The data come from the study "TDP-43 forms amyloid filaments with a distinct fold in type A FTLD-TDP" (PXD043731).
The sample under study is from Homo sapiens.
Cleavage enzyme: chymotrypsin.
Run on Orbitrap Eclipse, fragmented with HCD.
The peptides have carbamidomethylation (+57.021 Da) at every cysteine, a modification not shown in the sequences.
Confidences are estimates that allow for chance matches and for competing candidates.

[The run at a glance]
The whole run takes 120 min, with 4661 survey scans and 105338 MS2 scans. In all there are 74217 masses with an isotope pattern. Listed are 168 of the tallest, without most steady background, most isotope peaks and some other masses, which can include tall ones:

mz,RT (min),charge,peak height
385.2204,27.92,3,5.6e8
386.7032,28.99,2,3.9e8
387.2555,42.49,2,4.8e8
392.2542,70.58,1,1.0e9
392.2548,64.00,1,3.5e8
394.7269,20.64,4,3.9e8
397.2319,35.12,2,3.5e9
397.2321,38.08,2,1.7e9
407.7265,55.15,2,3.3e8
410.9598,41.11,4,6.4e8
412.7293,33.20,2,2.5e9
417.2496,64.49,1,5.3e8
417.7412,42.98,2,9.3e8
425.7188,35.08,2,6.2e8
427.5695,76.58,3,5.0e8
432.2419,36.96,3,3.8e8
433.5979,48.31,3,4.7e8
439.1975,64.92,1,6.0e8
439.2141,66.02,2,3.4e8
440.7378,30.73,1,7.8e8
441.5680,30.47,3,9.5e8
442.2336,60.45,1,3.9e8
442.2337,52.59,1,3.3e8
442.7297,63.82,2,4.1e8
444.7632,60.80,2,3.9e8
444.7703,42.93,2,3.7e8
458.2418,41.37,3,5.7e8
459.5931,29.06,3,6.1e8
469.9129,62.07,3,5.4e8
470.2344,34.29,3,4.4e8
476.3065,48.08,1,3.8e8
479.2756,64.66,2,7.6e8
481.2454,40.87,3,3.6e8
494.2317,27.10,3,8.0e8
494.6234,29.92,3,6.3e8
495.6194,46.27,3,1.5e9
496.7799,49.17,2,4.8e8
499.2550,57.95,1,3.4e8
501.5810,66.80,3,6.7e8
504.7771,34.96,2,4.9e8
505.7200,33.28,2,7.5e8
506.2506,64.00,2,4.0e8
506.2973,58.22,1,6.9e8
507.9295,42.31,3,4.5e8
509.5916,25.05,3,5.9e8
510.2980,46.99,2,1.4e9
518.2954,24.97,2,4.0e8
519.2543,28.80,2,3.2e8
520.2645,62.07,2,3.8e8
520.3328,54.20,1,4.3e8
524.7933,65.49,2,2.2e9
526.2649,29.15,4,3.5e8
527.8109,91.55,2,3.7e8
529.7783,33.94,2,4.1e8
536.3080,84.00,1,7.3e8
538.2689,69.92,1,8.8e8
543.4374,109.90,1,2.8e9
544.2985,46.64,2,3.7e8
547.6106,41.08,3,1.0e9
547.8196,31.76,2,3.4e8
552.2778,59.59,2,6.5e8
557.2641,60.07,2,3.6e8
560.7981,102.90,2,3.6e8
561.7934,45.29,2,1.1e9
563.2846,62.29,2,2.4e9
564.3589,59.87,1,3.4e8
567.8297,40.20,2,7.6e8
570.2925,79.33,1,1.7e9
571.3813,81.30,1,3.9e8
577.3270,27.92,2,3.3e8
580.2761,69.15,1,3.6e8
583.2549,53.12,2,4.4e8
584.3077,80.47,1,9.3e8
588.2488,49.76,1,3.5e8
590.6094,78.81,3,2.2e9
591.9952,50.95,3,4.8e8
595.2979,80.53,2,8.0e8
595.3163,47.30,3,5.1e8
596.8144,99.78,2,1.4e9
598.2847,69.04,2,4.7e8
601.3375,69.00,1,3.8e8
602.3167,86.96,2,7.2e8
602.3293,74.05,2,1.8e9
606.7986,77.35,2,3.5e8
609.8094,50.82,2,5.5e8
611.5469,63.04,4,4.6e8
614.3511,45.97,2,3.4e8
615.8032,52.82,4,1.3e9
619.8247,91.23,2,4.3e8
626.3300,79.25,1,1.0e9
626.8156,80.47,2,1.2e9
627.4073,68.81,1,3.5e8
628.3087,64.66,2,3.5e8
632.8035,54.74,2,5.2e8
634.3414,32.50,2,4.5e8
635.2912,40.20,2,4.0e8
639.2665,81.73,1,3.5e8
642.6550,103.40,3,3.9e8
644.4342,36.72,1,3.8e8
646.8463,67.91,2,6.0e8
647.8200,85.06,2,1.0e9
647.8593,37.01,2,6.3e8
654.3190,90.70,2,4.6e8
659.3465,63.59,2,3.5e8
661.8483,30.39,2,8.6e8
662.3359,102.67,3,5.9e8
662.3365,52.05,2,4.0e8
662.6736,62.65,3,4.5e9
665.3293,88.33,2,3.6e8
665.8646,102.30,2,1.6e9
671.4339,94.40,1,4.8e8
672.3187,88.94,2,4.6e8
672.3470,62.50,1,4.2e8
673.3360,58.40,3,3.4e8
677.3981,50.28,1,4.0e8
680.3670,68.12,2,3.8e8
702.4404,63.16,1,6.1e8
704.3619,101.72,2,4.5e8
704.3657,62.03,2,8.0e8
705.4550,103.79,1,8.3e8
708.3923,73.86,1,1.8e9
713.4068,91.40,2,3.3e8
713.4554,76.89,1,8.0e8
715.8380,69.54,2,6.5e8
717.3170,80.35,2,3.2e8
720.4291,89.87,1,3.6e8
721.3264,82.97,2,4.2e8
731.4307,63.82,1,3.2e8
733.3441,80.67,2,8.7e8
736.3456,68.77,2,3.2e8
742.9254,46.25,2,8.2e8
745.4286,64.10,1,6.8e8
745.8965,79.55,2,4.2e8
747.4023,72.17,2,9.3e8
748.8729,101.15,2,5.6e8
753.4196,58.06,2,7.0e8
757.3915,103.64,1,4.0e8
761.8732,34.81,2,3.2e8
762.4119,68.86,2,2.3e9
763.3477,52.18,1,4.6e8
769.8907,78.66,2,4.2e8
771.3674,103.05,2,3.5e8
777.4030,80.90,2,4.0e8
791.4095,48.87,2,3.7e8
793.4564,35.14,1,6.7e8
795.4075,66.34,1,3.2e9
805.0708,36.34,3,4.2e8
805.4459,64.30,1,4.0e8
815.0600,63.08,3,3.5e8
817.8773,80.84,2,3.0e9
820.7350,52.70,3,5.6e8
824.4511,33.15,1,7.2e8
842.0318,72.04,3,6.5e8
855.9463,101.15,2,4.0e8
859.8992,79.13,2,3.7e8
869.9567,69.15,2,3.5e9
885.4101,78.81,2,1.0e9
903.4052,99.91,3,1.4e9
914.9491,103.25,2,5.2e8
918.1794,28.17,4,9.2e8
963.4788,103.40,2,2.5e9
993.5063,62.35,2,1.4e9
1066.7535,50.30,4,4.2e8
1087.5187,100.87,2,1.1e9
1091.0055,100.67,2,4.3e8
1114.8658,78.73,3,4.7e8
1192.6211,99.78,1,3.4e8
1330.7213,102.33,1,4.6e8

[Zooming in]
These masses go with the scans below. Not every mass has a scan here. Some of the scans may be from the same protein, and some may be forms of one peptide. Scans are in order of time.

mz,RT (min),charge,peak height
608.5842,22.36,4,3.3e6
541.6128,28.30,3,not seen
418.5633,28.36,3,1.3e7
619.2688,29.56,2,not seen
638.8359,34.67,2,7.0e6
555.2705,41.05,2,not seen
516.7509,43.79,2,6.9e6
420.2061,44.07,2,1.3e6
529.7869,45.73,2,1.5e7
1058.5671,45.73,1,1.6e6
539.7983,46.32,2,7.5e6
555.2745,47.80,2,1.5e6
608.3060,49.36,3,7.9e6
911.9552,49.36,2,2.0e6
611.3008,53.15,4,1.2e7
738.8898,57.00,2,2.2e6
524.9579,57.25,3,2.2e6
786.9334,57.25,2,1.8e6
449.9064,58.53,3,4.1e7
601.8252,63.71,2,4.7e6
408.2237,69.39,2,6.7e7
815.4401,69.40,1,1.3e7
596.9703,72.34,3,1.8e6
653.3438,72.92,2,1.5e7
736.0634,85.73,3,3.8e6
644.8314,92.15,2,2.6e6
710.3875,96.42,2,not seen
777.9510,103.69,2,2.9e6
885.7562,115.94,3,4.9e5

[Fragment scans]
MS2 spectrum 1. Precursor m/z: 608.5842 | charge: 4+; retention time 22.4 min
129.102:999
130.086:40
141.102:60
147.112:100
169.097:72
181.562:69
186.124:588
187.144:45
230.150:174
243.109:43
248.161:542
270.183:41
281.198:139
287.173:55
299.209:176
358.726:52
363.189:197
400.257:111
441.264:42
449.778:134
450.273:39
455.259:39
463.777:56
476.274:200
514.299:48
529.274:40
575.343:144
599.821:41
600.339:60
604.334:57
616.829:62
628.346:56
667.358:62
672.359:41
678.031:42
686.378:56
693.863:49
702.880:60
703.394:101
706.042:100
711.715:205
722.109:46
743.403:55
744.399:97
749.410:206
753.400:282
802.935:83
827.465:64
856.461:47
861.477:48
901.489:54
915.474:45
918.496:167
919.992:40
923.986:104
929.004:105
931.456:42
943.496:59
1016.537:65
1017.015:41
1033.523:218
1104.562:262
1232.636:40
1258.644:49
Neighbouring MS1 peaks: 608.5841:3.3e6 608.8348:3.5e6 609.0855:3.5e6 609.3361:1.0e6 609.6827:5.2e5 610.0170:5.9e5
Best candidate: GKITGKNQVTATKADGGTQVIDTK [near certain, 99%]
Peak annotations: y1 at 147.112, y2 at 248.161, y3 at 363.189, y4 at 476.274, y5 at 575.343, y6 at 703.394, y8 at 861.477, y9 at 918.496, y10 at 1033.523, y11 at 1104.562, y12 at 1232.636, y12++ at 616.829, y13++ at 667.358, y14++ at 702.880, y15++ at 753.400, y16++ at 802.935, y18++ at 923.986, y20++ at 1016.537, y20+++ at 678.031, y21+++ at 711.715, y22+++ at 749.410, b2 at 186.124, b3 at 299.209, b4 at 400.257, b8 at 827.465, b9++ at 463.777, b10++ at 514.299, b12++ at 600.339, b19++ at 929.004, y1-H2O at 129.102, y1-NH3 at 130.086, y2-H2O at 230.150, y6-NH3 at 686.378, y14-H2O++ at 693.863, y15-H2O++ at 744.399, y18-NH3++ at 915.474, b2-NH3 at 169.097, b3-H2O at 281.198, b3-H2O++ at 141.102, b9-NH3++ at 455.259, b18-NH3++ at 856.461, b19-H2O++ at 919.992, p-NH3++++ at 604.334, internal NQ at 243.109, internal TGK at 287.173

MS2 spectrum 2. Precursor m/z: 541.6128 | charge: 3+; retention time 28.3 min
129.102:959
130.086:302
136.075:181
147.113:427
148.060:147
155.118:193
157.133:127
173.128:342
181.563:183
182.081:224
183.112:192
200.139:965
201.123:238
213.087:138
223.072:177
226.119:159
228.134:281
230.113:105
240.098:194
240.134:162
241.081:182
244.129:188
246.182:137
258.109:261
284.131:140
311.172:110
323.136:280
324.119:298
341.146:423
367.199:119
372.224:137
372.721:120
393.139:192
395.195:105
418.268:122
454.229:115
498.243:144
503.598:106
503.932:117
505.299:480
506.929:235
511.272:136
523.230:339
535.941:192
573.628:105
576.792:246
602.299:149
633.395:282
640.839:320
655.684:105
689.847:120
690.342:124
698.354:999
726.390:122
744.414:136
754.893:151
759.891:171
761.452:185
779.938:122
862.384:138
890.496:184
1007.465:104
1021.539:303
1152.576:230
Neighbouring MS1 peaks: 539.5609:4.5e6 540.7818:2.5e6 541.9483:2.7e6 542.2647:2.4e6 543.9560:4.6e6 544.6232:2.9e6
Best candidate: NLDKMMEQKSTAVK [near certain, 99%]
Peak annotations: y1 at 147.113, y2 at 246.182, y4 at 418.268, y5 at 505.299, y6 at 633.395, y7 at 761.452, y8 at 890.496, y9 at 1021.539, y9++ at 511.272, y10 at 1152.576, y10++ at 576.792, y11++ at 640.839, y12++ at 698.354, y13++ at 754.893, y13+++ at 503.598, b2 at 228.134, b5 at 602.299, b7 at 862.384, y1-H2O at 129.102, y1-NH3 at 130.086, y4-NH3++ at 201.123, y7-H2O++ at 372.224, y12-NH3++ at 689.847, b4-NH3 at 454.229, a2 at 200.139, p-NH3+++ at 535.941, internal EQ-CO at 230.113, internal EQ-H2O at 240.098, internal DK at 244.129, internal EQ at 258.109, y13+++ M+1 at 503.932, y12-NH3++ M+1 at 690.342

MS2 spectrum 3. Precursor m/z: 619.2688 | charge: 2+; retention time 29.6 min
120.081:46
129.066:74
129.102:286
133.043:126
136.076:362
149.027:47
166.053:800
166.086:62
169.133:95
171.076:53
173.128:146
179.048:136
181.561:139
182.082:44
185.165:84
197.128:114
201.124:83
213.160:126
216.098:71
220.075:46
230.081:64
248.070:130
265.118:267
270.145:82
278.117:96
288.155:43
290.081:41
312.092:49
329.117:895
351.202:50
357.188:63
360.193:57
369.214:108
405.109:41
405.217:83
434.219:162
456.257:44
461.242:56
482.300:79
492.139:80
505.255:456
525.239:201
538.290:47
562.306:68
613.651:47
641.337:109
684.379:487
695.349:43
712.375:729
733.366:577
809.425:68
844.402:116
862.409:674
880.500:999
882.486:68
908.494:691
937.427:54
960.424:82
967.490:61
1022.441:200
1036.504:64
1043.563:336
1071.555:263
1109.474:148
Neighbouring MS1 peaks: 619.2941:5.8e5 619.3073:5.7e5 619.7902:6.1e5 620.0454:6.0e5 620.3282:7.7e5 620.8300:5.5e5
Best candidate: GASCEDIARVC [near certain, 99%]
Peak annotations: y1 at 179.048, y2 at 278.117, y3 at 434.219, y4 at 505.255, y6 at 733.366, y7 at 862.409, y8 at 1022.441, y9 at 1109.474, b2 at 129.066, b3 at 216.098, b9 at 960.424, y7-H2O at 844.402, internal CED at 405.109, internal DIAR at 456.257, internal SCED at 492.139, Imm-C(cam) at 133.043

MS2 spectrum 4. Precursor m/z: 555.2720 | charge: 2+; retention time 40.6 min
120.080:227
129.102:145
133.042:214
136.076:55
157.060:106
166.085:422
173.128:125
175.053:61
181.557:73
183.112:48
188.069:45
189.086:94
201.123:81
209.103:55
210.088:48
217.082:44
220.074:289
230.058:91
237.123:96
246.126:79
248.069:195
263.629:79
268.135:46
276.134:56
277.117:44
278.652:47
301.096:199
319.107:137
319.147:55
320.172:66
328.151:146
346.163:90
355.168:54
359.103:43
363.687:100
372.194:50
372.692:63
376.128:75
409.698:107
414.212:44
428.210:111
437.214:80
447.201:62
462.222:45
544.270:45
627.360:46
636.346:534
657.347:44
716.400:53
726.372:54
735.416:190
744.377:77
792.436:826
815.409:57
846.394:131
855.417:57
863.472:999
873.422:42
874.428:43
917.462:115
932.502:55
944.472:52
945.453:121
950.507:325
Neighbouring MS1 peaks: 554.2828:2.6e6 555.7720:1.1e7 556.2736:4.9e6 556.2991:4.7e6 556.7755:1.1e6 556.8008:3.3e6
Best candidate: HAHPTLSEAF [near certain, 99%]
Peak annotations: y1 at 166.085, y2 at 237.123, b2 at 209.103, b3 at 346.163, b6 at 657.347, b7 at 744.377, b7++ at 372.692, b8 at 873.422, b8++ at 437.214, b3-H2O at 328.151, b5-H2O++ at 263.629, b6-H2O++ at 320.172, b7-H2O at 726.372, b7-H2O++ at 363.687, b8-H2O at 855.417, b8-H2O++ at 428.210, Imm-F at 120.080, b8 M+1 at 874.428

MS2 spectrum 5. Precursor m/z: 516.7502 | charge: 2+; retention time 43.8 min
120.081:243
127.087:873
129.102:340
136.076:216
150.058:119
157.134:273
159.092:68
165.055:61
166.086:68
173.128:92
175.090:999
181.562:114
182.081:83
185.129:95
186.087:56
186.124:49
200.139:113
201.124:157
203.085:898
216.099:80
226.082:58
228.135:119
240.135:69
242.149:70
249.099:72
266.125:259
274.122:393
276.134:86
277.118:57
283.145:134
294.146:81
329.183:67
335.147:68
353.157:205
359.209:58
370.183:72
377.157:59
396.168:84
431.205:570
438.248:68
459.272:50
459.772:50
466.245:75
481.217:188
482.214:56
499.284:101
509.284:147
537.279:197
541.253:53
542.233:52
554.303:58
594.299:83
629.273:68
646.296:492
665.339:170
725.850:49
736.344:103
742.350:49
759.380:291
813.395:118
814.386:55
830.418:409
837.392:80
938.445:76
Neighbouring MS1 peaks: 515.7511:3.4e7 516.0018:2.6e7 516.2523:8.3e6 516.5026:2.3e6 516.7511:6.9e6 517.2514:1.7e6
Best candidate: AMAISQHQF [near certain, 99%]
Peak annotations: y1 at 166.086, y2 at 294.146, y3 at 431.205, y5 at 646.296, y6 at 759.380, y7 at 830.418, b2 at 203.085, b3 at 274.122, b7++ at 370.183, y2-H2O at 276.134, y2-NH3 at 277.118, y4-H2O at 541.253, y4-NH3 at 542.233, y5-NH3 at 629.273, y6-NH3 at 742.350, y7-NH3 at 813.395, a2 at 175.090, internal AI-CO at 157.134, internal IS-CO at 173.128, internal AI at 185.129, internal IS at 201.124, internal SQ at 216.099, internal QH at 266.125, internal ISQ at 329.183, internal SQH-H2O at 335.147, internal SQH at 353.157, internal ISQH at 466.245, internal SQHQ at 481.217, Imm-F at 120.081

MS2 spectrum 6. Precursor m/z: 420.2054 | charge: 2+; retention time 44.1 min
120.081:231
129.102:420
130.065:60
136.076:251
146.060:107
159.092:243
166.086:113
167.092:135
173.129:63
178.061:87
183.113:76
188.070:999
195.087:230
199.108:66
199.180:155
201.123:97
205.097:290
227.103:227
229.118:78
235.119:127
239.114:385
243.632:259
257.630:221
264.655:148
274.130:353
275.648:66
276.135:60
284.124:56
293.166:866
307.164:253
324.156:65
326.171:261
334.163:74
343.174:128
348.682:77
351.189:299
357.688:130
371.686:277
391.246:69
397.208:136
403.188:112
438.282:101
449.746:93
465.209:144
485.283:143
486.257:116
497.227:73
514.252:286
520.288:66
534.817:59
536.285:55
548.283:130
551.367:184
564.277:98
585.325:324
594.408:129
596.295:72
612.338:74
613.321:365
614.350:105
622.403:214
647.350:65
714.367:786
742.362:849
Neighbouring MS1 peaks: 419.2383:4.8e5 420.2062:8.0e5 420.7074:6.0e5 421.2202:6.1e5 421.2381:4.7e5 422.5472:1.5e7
Best candidate: THPEVAW [very likely, 90%]
Peak annotations: y1 at 205.097, y2 at 276.135, b2 at 239.114, b4 at 465.209, b5 at 564.277, a5 at 536.285, Imm-W at 159.092

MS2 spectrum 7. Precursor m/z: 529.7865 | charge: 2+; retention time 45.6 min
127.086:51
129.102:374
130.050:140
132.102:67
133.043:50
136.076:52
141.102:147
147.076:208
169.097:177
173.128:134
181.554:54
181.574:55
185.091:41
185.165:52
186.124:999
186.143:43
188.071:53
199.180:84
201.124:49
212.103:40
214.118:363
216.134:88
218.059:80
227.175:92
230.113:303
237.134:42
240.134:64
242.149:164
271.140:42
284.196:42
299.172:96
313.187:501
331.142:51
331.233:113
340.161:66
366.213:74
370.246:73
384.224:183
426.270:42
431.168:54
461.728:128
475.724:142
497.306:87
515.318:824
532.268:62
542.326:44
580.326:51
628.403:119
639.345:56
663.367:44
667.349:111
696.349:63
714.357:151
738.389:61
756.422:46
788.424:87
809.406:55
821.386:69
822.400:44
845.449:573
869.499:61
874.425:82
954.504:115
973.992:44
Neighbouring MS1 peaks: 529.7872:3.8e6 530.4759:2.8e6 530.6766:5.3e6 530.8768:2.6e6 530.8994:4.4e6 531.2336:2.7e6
Best candidate: NVGCIPSKAL [near certain, 99%]
Peak annotations: y1 at 132.102, y3 at 331.233, y5 at 515.318, y6 at 628.403, y7 at 788.424, y8 at 845.449, b2 at 214.118, b3 at 271.140, b4 at 431.168, y5-H2O at 497.306, a2 at 186.124, internal PSK at 313.187, internal GCI at 331.142, internal PSKA at 384.224, internal IPSK at 426.270, Imm-C(cam) at 133.043

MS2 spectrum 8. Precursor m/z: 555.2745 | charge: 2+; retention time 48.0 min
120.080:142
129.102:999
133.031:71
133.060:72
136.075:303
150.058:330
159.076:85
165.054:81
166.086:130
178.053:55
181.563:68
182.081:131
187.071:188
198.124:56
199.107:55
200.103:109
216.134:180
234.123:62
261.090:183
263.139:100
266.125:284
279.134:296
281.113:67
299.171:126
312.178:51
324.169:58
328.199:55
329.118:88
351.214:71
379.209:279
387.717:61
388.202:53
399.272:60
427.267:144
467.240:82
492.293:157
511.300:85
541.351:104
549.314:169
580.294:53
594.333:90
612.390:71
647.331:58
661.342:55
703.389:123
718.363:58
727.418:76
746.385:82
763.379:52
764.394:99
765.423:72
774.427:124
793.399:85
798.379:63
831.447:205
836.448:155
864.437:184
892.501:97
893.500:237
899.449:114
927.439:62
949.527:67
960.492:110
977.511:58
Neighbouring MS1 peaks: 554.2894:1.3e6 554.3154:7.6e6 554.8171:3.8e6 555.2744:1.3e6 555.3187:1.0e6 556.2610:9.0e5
Best candidate: GAHILGPGAGEM [near certain, 99%]
Peak annotations: y1 at 150.058, b3 at 266.125, b4 at 379.209, b5 at 492.293, b6 at 549.314, b8 at 703.389, b9 at 774.427, b9++ at 387.717, b10 at 831.447, b11 at 960.492, y2-H2O at 261.090, a4 at 351.214

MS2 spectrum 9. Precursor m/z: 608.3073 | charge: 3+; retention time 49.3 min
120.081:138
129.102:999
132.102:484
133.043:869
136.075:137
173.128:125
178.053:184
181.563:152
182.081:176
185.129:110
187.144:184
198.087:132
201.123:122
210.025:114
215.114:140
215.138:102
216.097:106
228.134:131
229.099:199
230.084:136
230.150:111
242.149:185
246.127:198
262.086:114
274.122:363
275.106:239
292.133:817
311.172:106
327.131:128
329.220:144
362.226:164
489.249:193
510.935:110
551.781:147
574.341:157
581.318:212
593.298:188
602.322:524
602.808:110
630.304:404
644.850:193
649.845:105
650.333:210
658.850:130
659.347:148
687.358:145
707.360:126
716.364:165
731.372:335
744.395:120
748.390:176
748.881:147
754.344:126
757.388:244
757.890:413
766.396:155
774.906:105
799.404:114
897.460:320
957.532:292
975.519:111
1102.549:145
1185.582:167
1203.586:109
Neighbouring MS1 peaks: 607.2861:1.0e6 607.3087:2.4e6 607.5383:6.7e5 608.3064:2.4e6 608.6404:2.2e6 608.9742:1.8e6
Best candidate: KTVCIEKNETLGGTCL [near certain, 99%]
Peak annotations: y1 at 132.102, y2 at 292.133, b2 at 230.150, b3 at 329.220, b4 at 489.249, b5 at 602.322, b6 at 731.372, b9 at 1102.549, b9++ at 551.781, b10 at 1203.586, b11++ at 658.850, b12++ at 687.358, b14++ at 766.396, y2-H2O at 274.122, b10-H2O at 1185.582, b10-H2O++ at 593.298, b11-H2O++ at 649.845, b11-NH3++ at 650.333, b13-NH3++ at 707.360, b14-H2O++ at 757.388, b14-NH3++ at 757.890, a5 at 574.341, internal GGT-H2O at 198.087, internal GGT at 216.097, internal LGG at 228.134, Imm-C(cam) at 133.043, b11++ M+1 at 659.347

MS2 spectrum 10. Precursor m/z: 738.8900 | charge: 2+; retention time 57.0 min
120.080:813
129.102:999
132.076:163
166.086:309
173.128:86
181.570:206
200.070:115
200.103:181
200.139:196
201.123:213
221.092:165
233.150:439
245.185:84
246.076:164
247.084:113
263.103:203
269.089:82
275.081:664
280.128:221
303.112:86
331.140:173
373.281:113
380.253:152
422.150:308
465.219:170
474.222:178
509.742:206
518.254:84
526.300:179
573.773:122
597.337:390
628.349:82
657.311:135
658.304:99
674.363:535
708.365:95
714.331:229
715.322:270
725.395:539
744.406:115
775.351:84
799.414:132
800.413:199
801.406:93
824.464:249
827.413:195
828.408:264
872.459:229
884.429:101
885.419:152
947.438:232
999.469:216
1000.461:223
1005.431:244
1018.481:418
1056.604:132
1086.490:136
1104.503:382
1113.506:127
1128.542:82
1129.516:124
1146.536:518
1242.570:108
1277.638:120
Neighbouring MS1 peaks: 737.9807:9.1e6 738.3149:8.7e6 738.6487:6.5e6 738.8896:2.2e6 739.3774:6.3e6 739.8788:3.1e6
Best candidate: AKTNADTDGMVKIL [likely, 65%]
Peak annotations: y2 at 245.185, y3 at 373.281, y12 at 1277.638, b2 at 200.139, b10 at 1005.431, b11 at 1104.503, b11-H2O at 1086.490

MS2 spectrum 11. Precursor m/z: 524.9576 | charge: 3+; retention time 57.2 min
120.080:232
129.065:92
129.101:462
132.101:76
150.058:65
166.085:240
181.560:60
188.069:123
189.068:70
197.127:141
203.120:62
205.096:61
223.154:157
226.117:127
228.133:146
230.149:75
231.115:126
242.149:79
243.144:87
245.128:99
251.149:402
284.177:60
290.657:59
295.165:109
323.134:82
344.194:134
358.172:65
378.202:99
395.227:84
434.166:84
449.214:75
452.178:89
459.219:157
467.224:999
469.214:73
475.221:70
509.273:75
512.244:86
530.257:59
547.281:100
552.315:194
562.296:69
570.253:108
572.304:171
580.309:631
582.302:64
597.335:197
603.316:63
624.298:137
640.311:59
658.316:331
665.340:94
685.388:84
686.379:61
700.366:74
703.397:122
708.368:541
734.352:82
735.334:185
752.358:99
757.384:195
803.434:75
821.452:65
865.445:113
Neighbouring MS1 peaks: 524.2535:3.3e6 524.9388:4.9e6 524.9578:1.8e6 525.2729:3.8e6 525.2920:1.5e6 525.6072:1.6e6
Best candidate: KADGGTQVIDTKNIL [very likely, 90%]
Peak annotations: y1 at 132.101, y6 at 703.397, b6 at 530.257, b7 at 658.316, b8 at 757.384, y6-H2O at 685.388, b6-H2O at 512.244, b7-H2O at 640.311

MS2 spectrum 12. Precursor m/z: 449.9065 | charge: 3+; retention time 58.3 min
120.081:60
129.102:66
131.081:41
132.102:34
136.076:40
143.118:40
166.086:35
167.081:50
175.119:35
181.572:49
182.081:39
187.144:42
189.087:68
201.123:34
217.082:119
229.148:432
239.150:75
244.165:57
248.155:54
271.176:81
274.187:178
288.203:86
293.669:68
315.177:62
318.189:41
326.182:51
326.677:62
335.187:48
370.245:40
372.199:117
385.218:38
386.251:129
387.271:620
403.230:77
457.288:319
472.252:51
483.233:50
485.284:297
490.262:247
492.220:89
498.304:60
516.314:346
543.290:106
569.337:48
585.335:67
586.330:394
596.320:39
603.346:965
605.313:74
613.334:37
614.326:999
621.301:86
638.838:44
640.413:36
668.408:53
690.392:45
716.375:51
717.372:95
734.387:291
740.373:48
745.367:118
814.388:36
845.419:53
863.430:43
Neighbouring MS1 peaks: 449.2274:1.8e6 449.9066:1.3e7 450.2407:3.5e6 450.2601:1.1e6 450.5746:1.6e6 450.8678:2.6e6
Best candidate: ASRGIEMSEVRL [near certain, 99%]
Peak annotations: y1 at 132.102, y2 at 288.203, y3 at 387.271, y4 at 516.314, y5 at 603.346, y6 at 734.387, y7 at 863.430, y11++ at 638.838, b3 at 315.177, b4 at 372.199, b5 at 485.284, b6 at 614.326, b7 at 745.367, y2-NH3 at 271.176, y3-NH3 at 370.245, y4-H2O at 498.304, y5-H2O at 585.335, y6-H2O at 716.375, y7-H2O at 845.419, b6-H2O at 596.320, b8-H2O at 814.388, a2 at 131.081, a5 at 457.288, a6 at 586.330, a7 at 717.372, internal SE-CO at 189.087, internal SE at 217.082, internal EVR at 385.218, internal SEVR at 472.252

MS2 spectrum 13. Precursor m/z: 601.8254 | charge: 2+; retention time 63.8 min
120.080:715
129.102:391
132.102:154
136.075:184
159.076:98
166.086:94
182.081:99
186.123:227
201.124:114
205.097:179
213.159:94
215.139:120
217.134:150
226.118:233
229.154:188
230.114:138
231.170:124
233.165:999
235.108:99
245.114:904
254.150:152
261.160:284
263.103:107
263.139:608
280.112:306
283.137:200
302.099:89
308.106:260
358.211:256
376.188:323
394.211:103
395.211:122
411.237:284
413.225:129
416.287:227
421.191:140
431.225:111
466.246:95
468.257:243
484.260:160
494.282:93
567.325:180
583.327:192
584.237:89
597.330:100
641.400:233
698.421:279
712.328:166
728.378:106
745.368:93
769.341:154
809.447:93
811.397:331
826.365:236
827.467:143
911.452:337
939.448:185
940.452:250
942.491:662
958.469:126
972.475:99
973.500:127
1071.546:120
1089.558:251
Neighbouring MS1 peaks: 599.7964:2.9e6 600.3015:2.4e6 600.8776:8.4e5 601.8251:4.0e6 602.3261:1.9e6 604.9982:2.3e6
Best candidate: LFDEGPQGKVL [near certain, 99%]
Peak annotations: y1 at 132.102, y2 at 231.170, y4 at 416.287, y6 at 641.400, y7 at 698.421, y8 at 827.467, y9 at 942.491, y10 at 1089.558, b2 at 261.160, b3 at 376.188, b9 at 972.475, b10 at 1071.546, y2-H2O at 213.159, y8-H2O at 809.447, b8-H2O at 826.365, a2 at 233.165, internal DEG at 302.099, internal PQGK at 411.237, Imm-F at 120.080

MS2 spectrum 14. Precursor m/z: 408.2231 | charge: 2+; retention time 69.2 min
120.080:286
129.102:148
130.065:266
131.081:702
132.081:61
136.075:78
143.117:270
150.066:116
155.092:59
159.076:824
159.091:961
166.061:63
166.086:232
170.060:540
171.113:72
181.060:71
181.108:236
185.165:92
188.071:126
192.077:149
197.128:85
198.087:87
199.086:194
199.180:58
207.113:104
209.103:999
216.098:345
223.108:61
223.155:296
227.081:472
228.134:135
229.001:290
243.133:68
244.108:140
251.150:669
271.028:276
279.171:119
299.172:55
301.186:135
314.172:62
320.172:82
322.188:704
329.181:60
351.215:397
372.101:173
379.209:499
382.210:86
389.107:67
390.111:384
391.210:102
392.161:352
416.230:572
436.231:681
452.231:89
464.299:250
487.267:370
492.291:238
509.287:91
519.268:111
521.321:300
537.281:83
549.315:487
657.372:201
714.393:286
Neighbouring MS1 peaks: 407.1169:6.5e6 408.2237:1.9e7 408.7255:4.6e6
Best candidate: TGGIAHLF [near certain, 99%]
Peak annotations: y1 at 166.086, y2 at 279.171, y3 at 416.230, y4 at 487.267, y6 at 657.372, y7 at 714.393, b2 at 159.076, b3 at 216.098, b4 at 329.181, b6 at 537.281, b3-H2O at 198.087, b5-H2O at 382.210, b6-H2O at 519.268, a2 at 131.081, a4 at 301.186, a6 at 509.287, internal GGI at 228.134, internal GGIA at 299.172, internal IAH at 322.188, internal GIAH at 379.209, Imm-F at 120.080

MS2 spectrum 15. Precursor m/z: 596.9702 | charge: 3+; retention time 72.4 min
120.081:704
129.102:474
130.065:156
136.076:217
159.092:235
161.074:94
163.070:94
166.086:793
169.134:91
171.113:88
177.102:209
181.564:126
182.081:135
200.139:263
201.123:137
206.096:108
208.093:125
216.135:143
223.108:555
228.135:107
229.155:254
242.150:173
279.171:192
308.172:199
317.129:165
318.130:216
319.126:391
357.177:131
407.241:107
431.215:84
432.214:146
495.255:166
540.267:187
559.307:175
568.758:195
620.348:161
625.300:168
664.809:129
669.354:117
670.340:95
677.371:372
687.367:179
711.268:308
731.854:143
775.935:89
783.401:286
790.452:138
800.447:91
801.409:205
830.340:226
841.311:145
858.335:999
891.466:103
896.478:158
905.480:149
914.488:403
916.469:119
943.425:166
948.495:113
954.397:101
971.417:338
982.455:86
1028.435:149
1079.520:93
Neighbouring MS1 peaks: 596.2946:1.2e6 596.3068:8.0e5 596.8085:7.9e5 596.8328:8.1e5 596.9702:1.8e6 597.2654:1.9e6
Best candidate: LGHVGGVGIDM[+15.9949]EISKNF [near certain, 99%]
Peak annotations: y1 at 166.086, y4 at 495.255, y15+++ at 540.267, b2 at 171.113, b3 at 308.172, b4 at 407.241, b7 at 620.348, b8 at 677.371, b9 at 790.452, b10 at 905.480, Imm-F at 120.081

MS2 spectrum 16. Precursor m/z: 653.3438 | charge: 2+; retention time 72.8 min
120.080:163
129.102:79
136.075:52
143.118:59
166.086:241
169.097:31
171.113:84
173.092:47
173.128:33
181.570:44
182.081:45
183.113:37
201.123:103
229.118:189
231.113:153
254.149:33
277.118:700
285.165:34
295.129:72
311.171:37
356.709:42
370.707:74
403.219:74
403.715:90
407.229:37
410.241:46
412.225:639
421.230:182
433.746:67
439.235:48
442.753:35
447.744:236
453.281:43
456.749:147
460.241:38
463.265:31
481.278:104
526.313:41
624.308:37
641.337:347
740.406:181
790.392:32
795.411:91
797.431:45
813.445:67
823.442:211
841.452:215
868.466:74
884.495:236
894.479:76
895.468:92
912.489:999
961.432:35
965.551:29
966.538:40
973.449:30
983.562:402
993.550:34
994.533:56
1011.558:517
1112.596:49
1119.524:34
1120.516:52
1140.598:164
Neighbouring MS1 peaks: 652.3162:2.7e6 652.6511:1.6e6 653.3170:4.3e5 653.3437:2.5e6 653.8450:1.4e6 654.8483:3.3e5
Best candidate: QRLGADVTAVEF [near certain, 99%]
Peak annotations: y1 at 166.086, y2 at 295.129, b2 at 285.165, b5 at 526.313, b6 at 641.337, b7 at 740.406, b7++ at 370.707, b8 at 841.452, b8++ at 421.230, b9 at 912.489, b9++ at 456.749, b10 at 1011.558, b11 at 1140.598, y2-H2O at 277.118, b6-NH3 at 624.308, b8-H2O at 823.442, b8-H2O++ at 412.225, b9-H2O at 894.479, b9-NH3 at 895.468, b9-H2O++ at 447.744, b10-H2O at 993.550, b10-NH3 at 994.533, a9 at 884.495, a10 at 983.562, internal LG-CO at 143.118, internal LG at 171.113, internal TA at 173.092, internal VT-CO at 173.128, internal VT-H2O at 183.113, internal VT at 201.123, internal VE at 229.118, Imm-F at 120.080

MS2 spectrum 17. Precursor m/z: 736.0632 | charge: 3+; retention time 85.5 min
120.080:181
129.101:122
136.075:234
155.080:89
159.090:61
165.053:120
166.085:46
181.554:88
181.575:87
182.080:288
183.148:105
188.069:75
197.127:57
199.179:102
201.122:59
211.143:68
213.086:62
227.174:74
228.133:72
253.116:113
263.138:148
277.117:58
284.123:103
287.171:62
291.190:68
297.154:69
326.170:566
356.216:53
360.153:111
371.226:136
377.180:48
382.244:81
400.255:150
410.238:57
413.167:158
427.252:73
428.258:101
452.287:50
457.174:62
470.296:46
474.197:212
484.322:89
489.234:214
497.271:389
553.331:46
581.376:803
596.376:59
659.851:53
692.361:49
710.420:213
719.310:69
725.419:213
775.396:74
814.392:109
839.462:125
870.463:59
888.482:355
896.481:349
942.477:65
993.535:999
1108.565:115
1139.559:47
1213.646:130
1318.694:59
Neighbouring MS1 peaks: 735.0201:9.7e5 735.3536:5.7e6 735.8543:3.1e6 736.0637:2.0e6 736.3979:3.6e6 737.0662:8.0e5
Best candidate: TGKLPVEYPLDPGEEPPIVR [near certain, 99%]
Peak annotations: y4 at 484.322, y5 at 581.376, y5++ at 291.190, y6 at 710.420, y7 at 839.462, y8 at 896.481, y9 at 993.535, y9++ at 497.271, y10 at 1108.565, y12 at 1318.694, y12++ at 659.851, b3 at 287.171, b4 at 400.255, b6 at 596.376, b7 at 725.419, b8 at 888.482, b11 at 1213.646, b4-H2O at 382.244, b8-H2O at 870.463, internal PG at 155.080, internal LP-CO at 183.148, internal PV at 197.127, internal LP at 211.143, internal DP at 213.086, internal PGE at 284.123, internal PVE at 326.170, internal PGEE at 413.167, internal PVEY at 489.234, Imm-Y at 136.075

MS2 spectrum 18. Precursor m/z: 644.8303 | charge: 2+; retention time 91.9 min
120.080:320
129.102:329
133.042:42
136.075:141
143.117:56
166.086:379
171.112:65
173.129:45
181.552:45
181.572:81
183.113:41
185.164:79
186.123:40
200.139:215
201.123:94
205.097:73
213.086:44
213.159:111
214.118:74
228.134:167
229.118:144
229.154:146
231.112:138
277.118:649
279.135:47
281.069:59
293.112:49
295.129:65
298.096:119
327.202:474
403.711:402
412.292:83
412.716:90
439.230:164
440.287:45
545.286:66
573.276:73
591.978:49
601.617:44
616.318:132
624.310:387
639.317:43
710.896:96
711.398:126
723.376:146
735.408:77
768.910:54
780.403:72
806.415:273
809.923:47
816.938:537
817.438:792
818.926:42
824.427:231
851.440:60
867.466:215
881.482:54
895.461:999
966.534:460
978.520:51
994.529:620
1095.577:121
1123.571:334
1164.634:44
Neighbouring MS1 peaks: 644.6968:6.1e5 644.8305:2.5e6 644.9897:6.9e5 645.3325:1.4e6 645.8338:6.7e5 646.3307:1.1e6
Relative to scan 16, this peptide measures about 17.03 Da lighter. Shared peaks include scan 16's y1 and y2. Moved by the same mass, divided by the ion's charge: that scan's b6 to 624.310, b7 to 723.376, b8 to 824.427, b8++ to 412.716, b9 to 895.461.
Best candidate: [-17.0265]-QRLGADVTAVEF [near certain, 99%]
Peak annotations: y1 at 166.086, y2 at 295.129, b6 at 624.310, b7 at 723.376, b8 at 824.427, b8++ at 412.716, b9 at 895.461, b10 at 994.529, b11 at 1123.571, y2-H2O at 277.118, b8-H2O at 806.415, b8-H2O++ at 403.711, b9-H2O++ at 439.230, a9 at 867.466, a10 at 966.534, a11 at 1095.577, internal LG-CO at 143.117, internal LG at 171.112, internal VT-CO at 173.129, internal VT-H2O at 183.113, internal VT at 201.123, internal VE at 229.118, Imm-F at 120.080

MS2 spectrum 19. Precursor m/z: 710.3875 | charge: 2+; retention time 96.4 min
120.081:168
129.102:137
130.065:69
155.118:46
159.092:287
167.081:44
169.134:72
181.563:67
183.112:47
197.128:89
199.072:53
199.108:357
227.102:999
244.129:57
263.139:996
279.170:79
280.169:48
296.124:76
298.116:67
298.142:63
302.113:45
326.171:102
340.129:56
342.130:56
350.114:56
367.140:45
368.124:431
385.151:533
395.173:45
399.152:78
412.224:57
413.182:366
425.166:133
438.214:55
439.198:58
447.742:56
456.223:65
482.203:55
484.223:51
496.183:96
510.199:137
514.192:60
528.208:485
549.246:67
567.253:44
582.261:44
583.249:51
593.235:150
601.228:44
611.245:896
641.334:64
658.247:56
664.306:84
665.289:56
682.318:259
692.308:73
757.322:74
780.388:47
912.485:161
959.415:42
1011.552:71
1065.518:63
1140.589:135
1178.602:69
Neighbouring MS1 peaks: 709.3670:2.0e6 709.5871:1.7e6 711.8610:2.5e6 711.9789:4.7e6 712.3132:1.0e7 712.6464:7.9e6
Best candidate: no confident match

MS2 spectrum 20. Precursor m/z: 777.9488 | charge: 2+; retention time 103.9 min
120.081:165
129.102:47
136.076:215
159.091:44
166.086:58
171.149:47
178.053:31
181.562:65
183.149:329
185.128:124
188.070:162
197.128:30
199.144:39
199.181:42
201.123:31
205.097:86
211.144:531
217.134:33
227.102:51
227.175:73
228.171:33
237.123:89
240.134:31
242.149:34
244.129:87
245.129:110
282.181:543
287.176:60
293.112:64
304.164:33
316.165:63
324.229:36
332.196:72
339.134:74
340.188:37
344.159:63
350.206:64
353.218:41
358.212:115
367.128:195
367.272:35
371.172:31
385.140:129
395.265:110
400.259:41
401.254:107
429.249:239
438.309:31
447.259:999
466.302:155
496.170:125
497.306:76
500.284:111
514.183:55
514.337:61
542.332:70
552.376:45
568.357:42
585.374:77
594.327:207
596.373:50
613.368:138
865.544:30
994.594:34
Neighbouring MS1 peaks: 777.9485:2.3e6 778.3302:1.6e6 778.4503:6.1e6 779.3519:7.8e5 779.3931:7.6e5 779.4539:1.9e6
Best candidate: VVIGAGVIGVELGSVW [very likely, 90%]
Peak annotations: y1 at 205.097, y2 at 304.164, b2 at 199.144, b6 at 497.306, b7 at 596.373, b10 at 865.544, b11 at 994.594, a2 at 171.149, Imm-W at 159.091

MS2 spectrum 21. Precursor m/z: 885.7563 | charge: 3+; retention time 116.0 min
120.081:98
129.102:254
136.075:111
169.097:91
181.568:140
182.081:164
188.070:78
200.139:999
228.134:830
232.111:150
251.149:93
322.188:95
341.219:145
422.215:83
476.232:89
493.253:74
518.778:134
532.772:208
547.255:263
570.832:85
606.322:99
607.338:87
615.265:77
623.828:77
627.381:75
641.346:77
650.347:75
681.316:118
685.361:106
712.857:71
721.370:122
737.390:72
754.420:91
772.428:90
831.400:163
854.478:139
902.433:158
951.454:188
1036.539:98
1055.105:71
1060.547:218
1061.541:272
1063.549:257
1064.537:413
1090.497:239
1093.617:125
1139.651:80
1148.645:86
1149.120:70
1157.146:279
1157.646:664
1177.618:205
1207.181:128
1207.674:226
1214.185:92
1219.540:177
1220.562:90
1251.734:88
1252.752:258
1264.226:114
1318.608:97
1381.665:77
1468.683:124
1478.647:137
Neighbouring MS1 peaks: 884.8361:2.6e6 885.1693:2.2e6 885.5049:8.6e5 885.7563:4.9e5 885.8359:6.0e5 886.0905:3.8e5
Best candidate: LAHKAEDEGIICVEGMAGGAVHIDY [very likely, 90%]
Peak annotations: y1 at 182.081, y4 at 547.255, y8 at 831.400, y9 at 902.433, y11 at 1090.497, y12 at 1219.540, y13 at 1318.608, y14 at 1478.647, b3 at 322.188, b9 at 951.454, b9++ at 476.232, b10 at 1064.537, b10++ at 532.772, b11 at 1177.618, a10 at 1036.539, internal GAV at 228.134, Imm-Y at 136.075

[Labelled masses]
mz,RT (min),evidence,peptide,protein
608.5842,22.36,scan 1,GKITGKNQVTATKADGGTQVIDTK,DLD
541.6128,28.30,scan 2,NLDKMMEQKSTAVK,DLD
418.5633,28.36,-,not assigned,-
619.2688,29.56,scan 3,GASCEDIARVC,DLD
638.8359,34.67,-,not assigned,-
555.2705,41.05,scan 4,HAHPTLSEAF,DLD
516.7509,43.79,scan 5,AMAISQHQF,FRMD4A
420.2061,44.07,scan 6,THPEVAW,DLD
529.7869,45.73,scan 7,NVGCIPSKAL,DLD
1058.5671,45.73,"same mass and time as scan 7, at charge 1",NVGCIPSKAL,DLD
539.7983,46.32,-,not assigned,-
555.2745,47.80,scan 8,GAHILGPGAGEM,DLD
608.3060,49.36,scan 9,KTVCIEKNETLGGTCL,DLD
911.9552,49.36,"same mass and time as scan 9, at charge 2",KTVCIEKNETLGGTCL,DLD
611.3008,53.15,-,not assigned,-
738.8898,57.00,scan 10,AKTNADTDGMVKIL (uncertain),"DLD, if the peptide is right"
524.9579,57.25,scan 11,KADGGTQVIDTKNIL,DLD
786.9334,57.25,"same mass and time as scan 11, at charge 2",KADGGTQVIDTKNIL,DLD
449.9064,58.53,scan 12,ASRGIEMSEVRL,DLD
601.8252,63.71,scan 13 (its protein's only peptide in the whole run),LFDEGPQGKVL,RIMS3 (rests on one peptide)
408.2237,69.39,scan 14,TGGIAHLF,DLD
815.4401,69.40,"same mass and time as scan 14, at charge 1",TGGIAHLF,DLD
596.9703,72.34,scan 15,LGHVGGVGIDM[+15.9949]EISKNF,DLD
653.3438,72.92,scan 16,QRLGADVTAVEF,DLD
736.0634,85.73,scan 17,TGKLPVEYPLDPGEEPPIVR,FRMD4A
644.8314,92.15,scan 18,[-17.0265]-QRLGADVTAVEF,DLD
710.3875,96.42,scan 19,not assigned,-
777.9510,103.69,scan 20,VVIGAGVIGVELGSVW,DLD
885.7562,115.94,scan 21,LAHKAEDEGIICVEGMAGGAVHIDY,DLD

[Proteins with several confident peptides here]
- Scans 1, 2, 3, 4, 6, 7, 8, 9, 11, 12, 14, 15, 16, 18, 20 and 21: 15 peptides of Dihydrolipoyl dehydrogenase, mitochondrial (DLD, P09622). These scans cover residues 66-91, 107-132, 135-142, 154-180, 217-261, 362-386, 395-401, 452-463 and 474-494 of its 509 residues. Scan 10 may belong here too.
- Scans 5 and 17: 2 peptides of FERM domain-containing protein 4A (FRMD4A, Q9P2Q2). These scans cover residues 309-317 and 420-439 of its 1039 residues.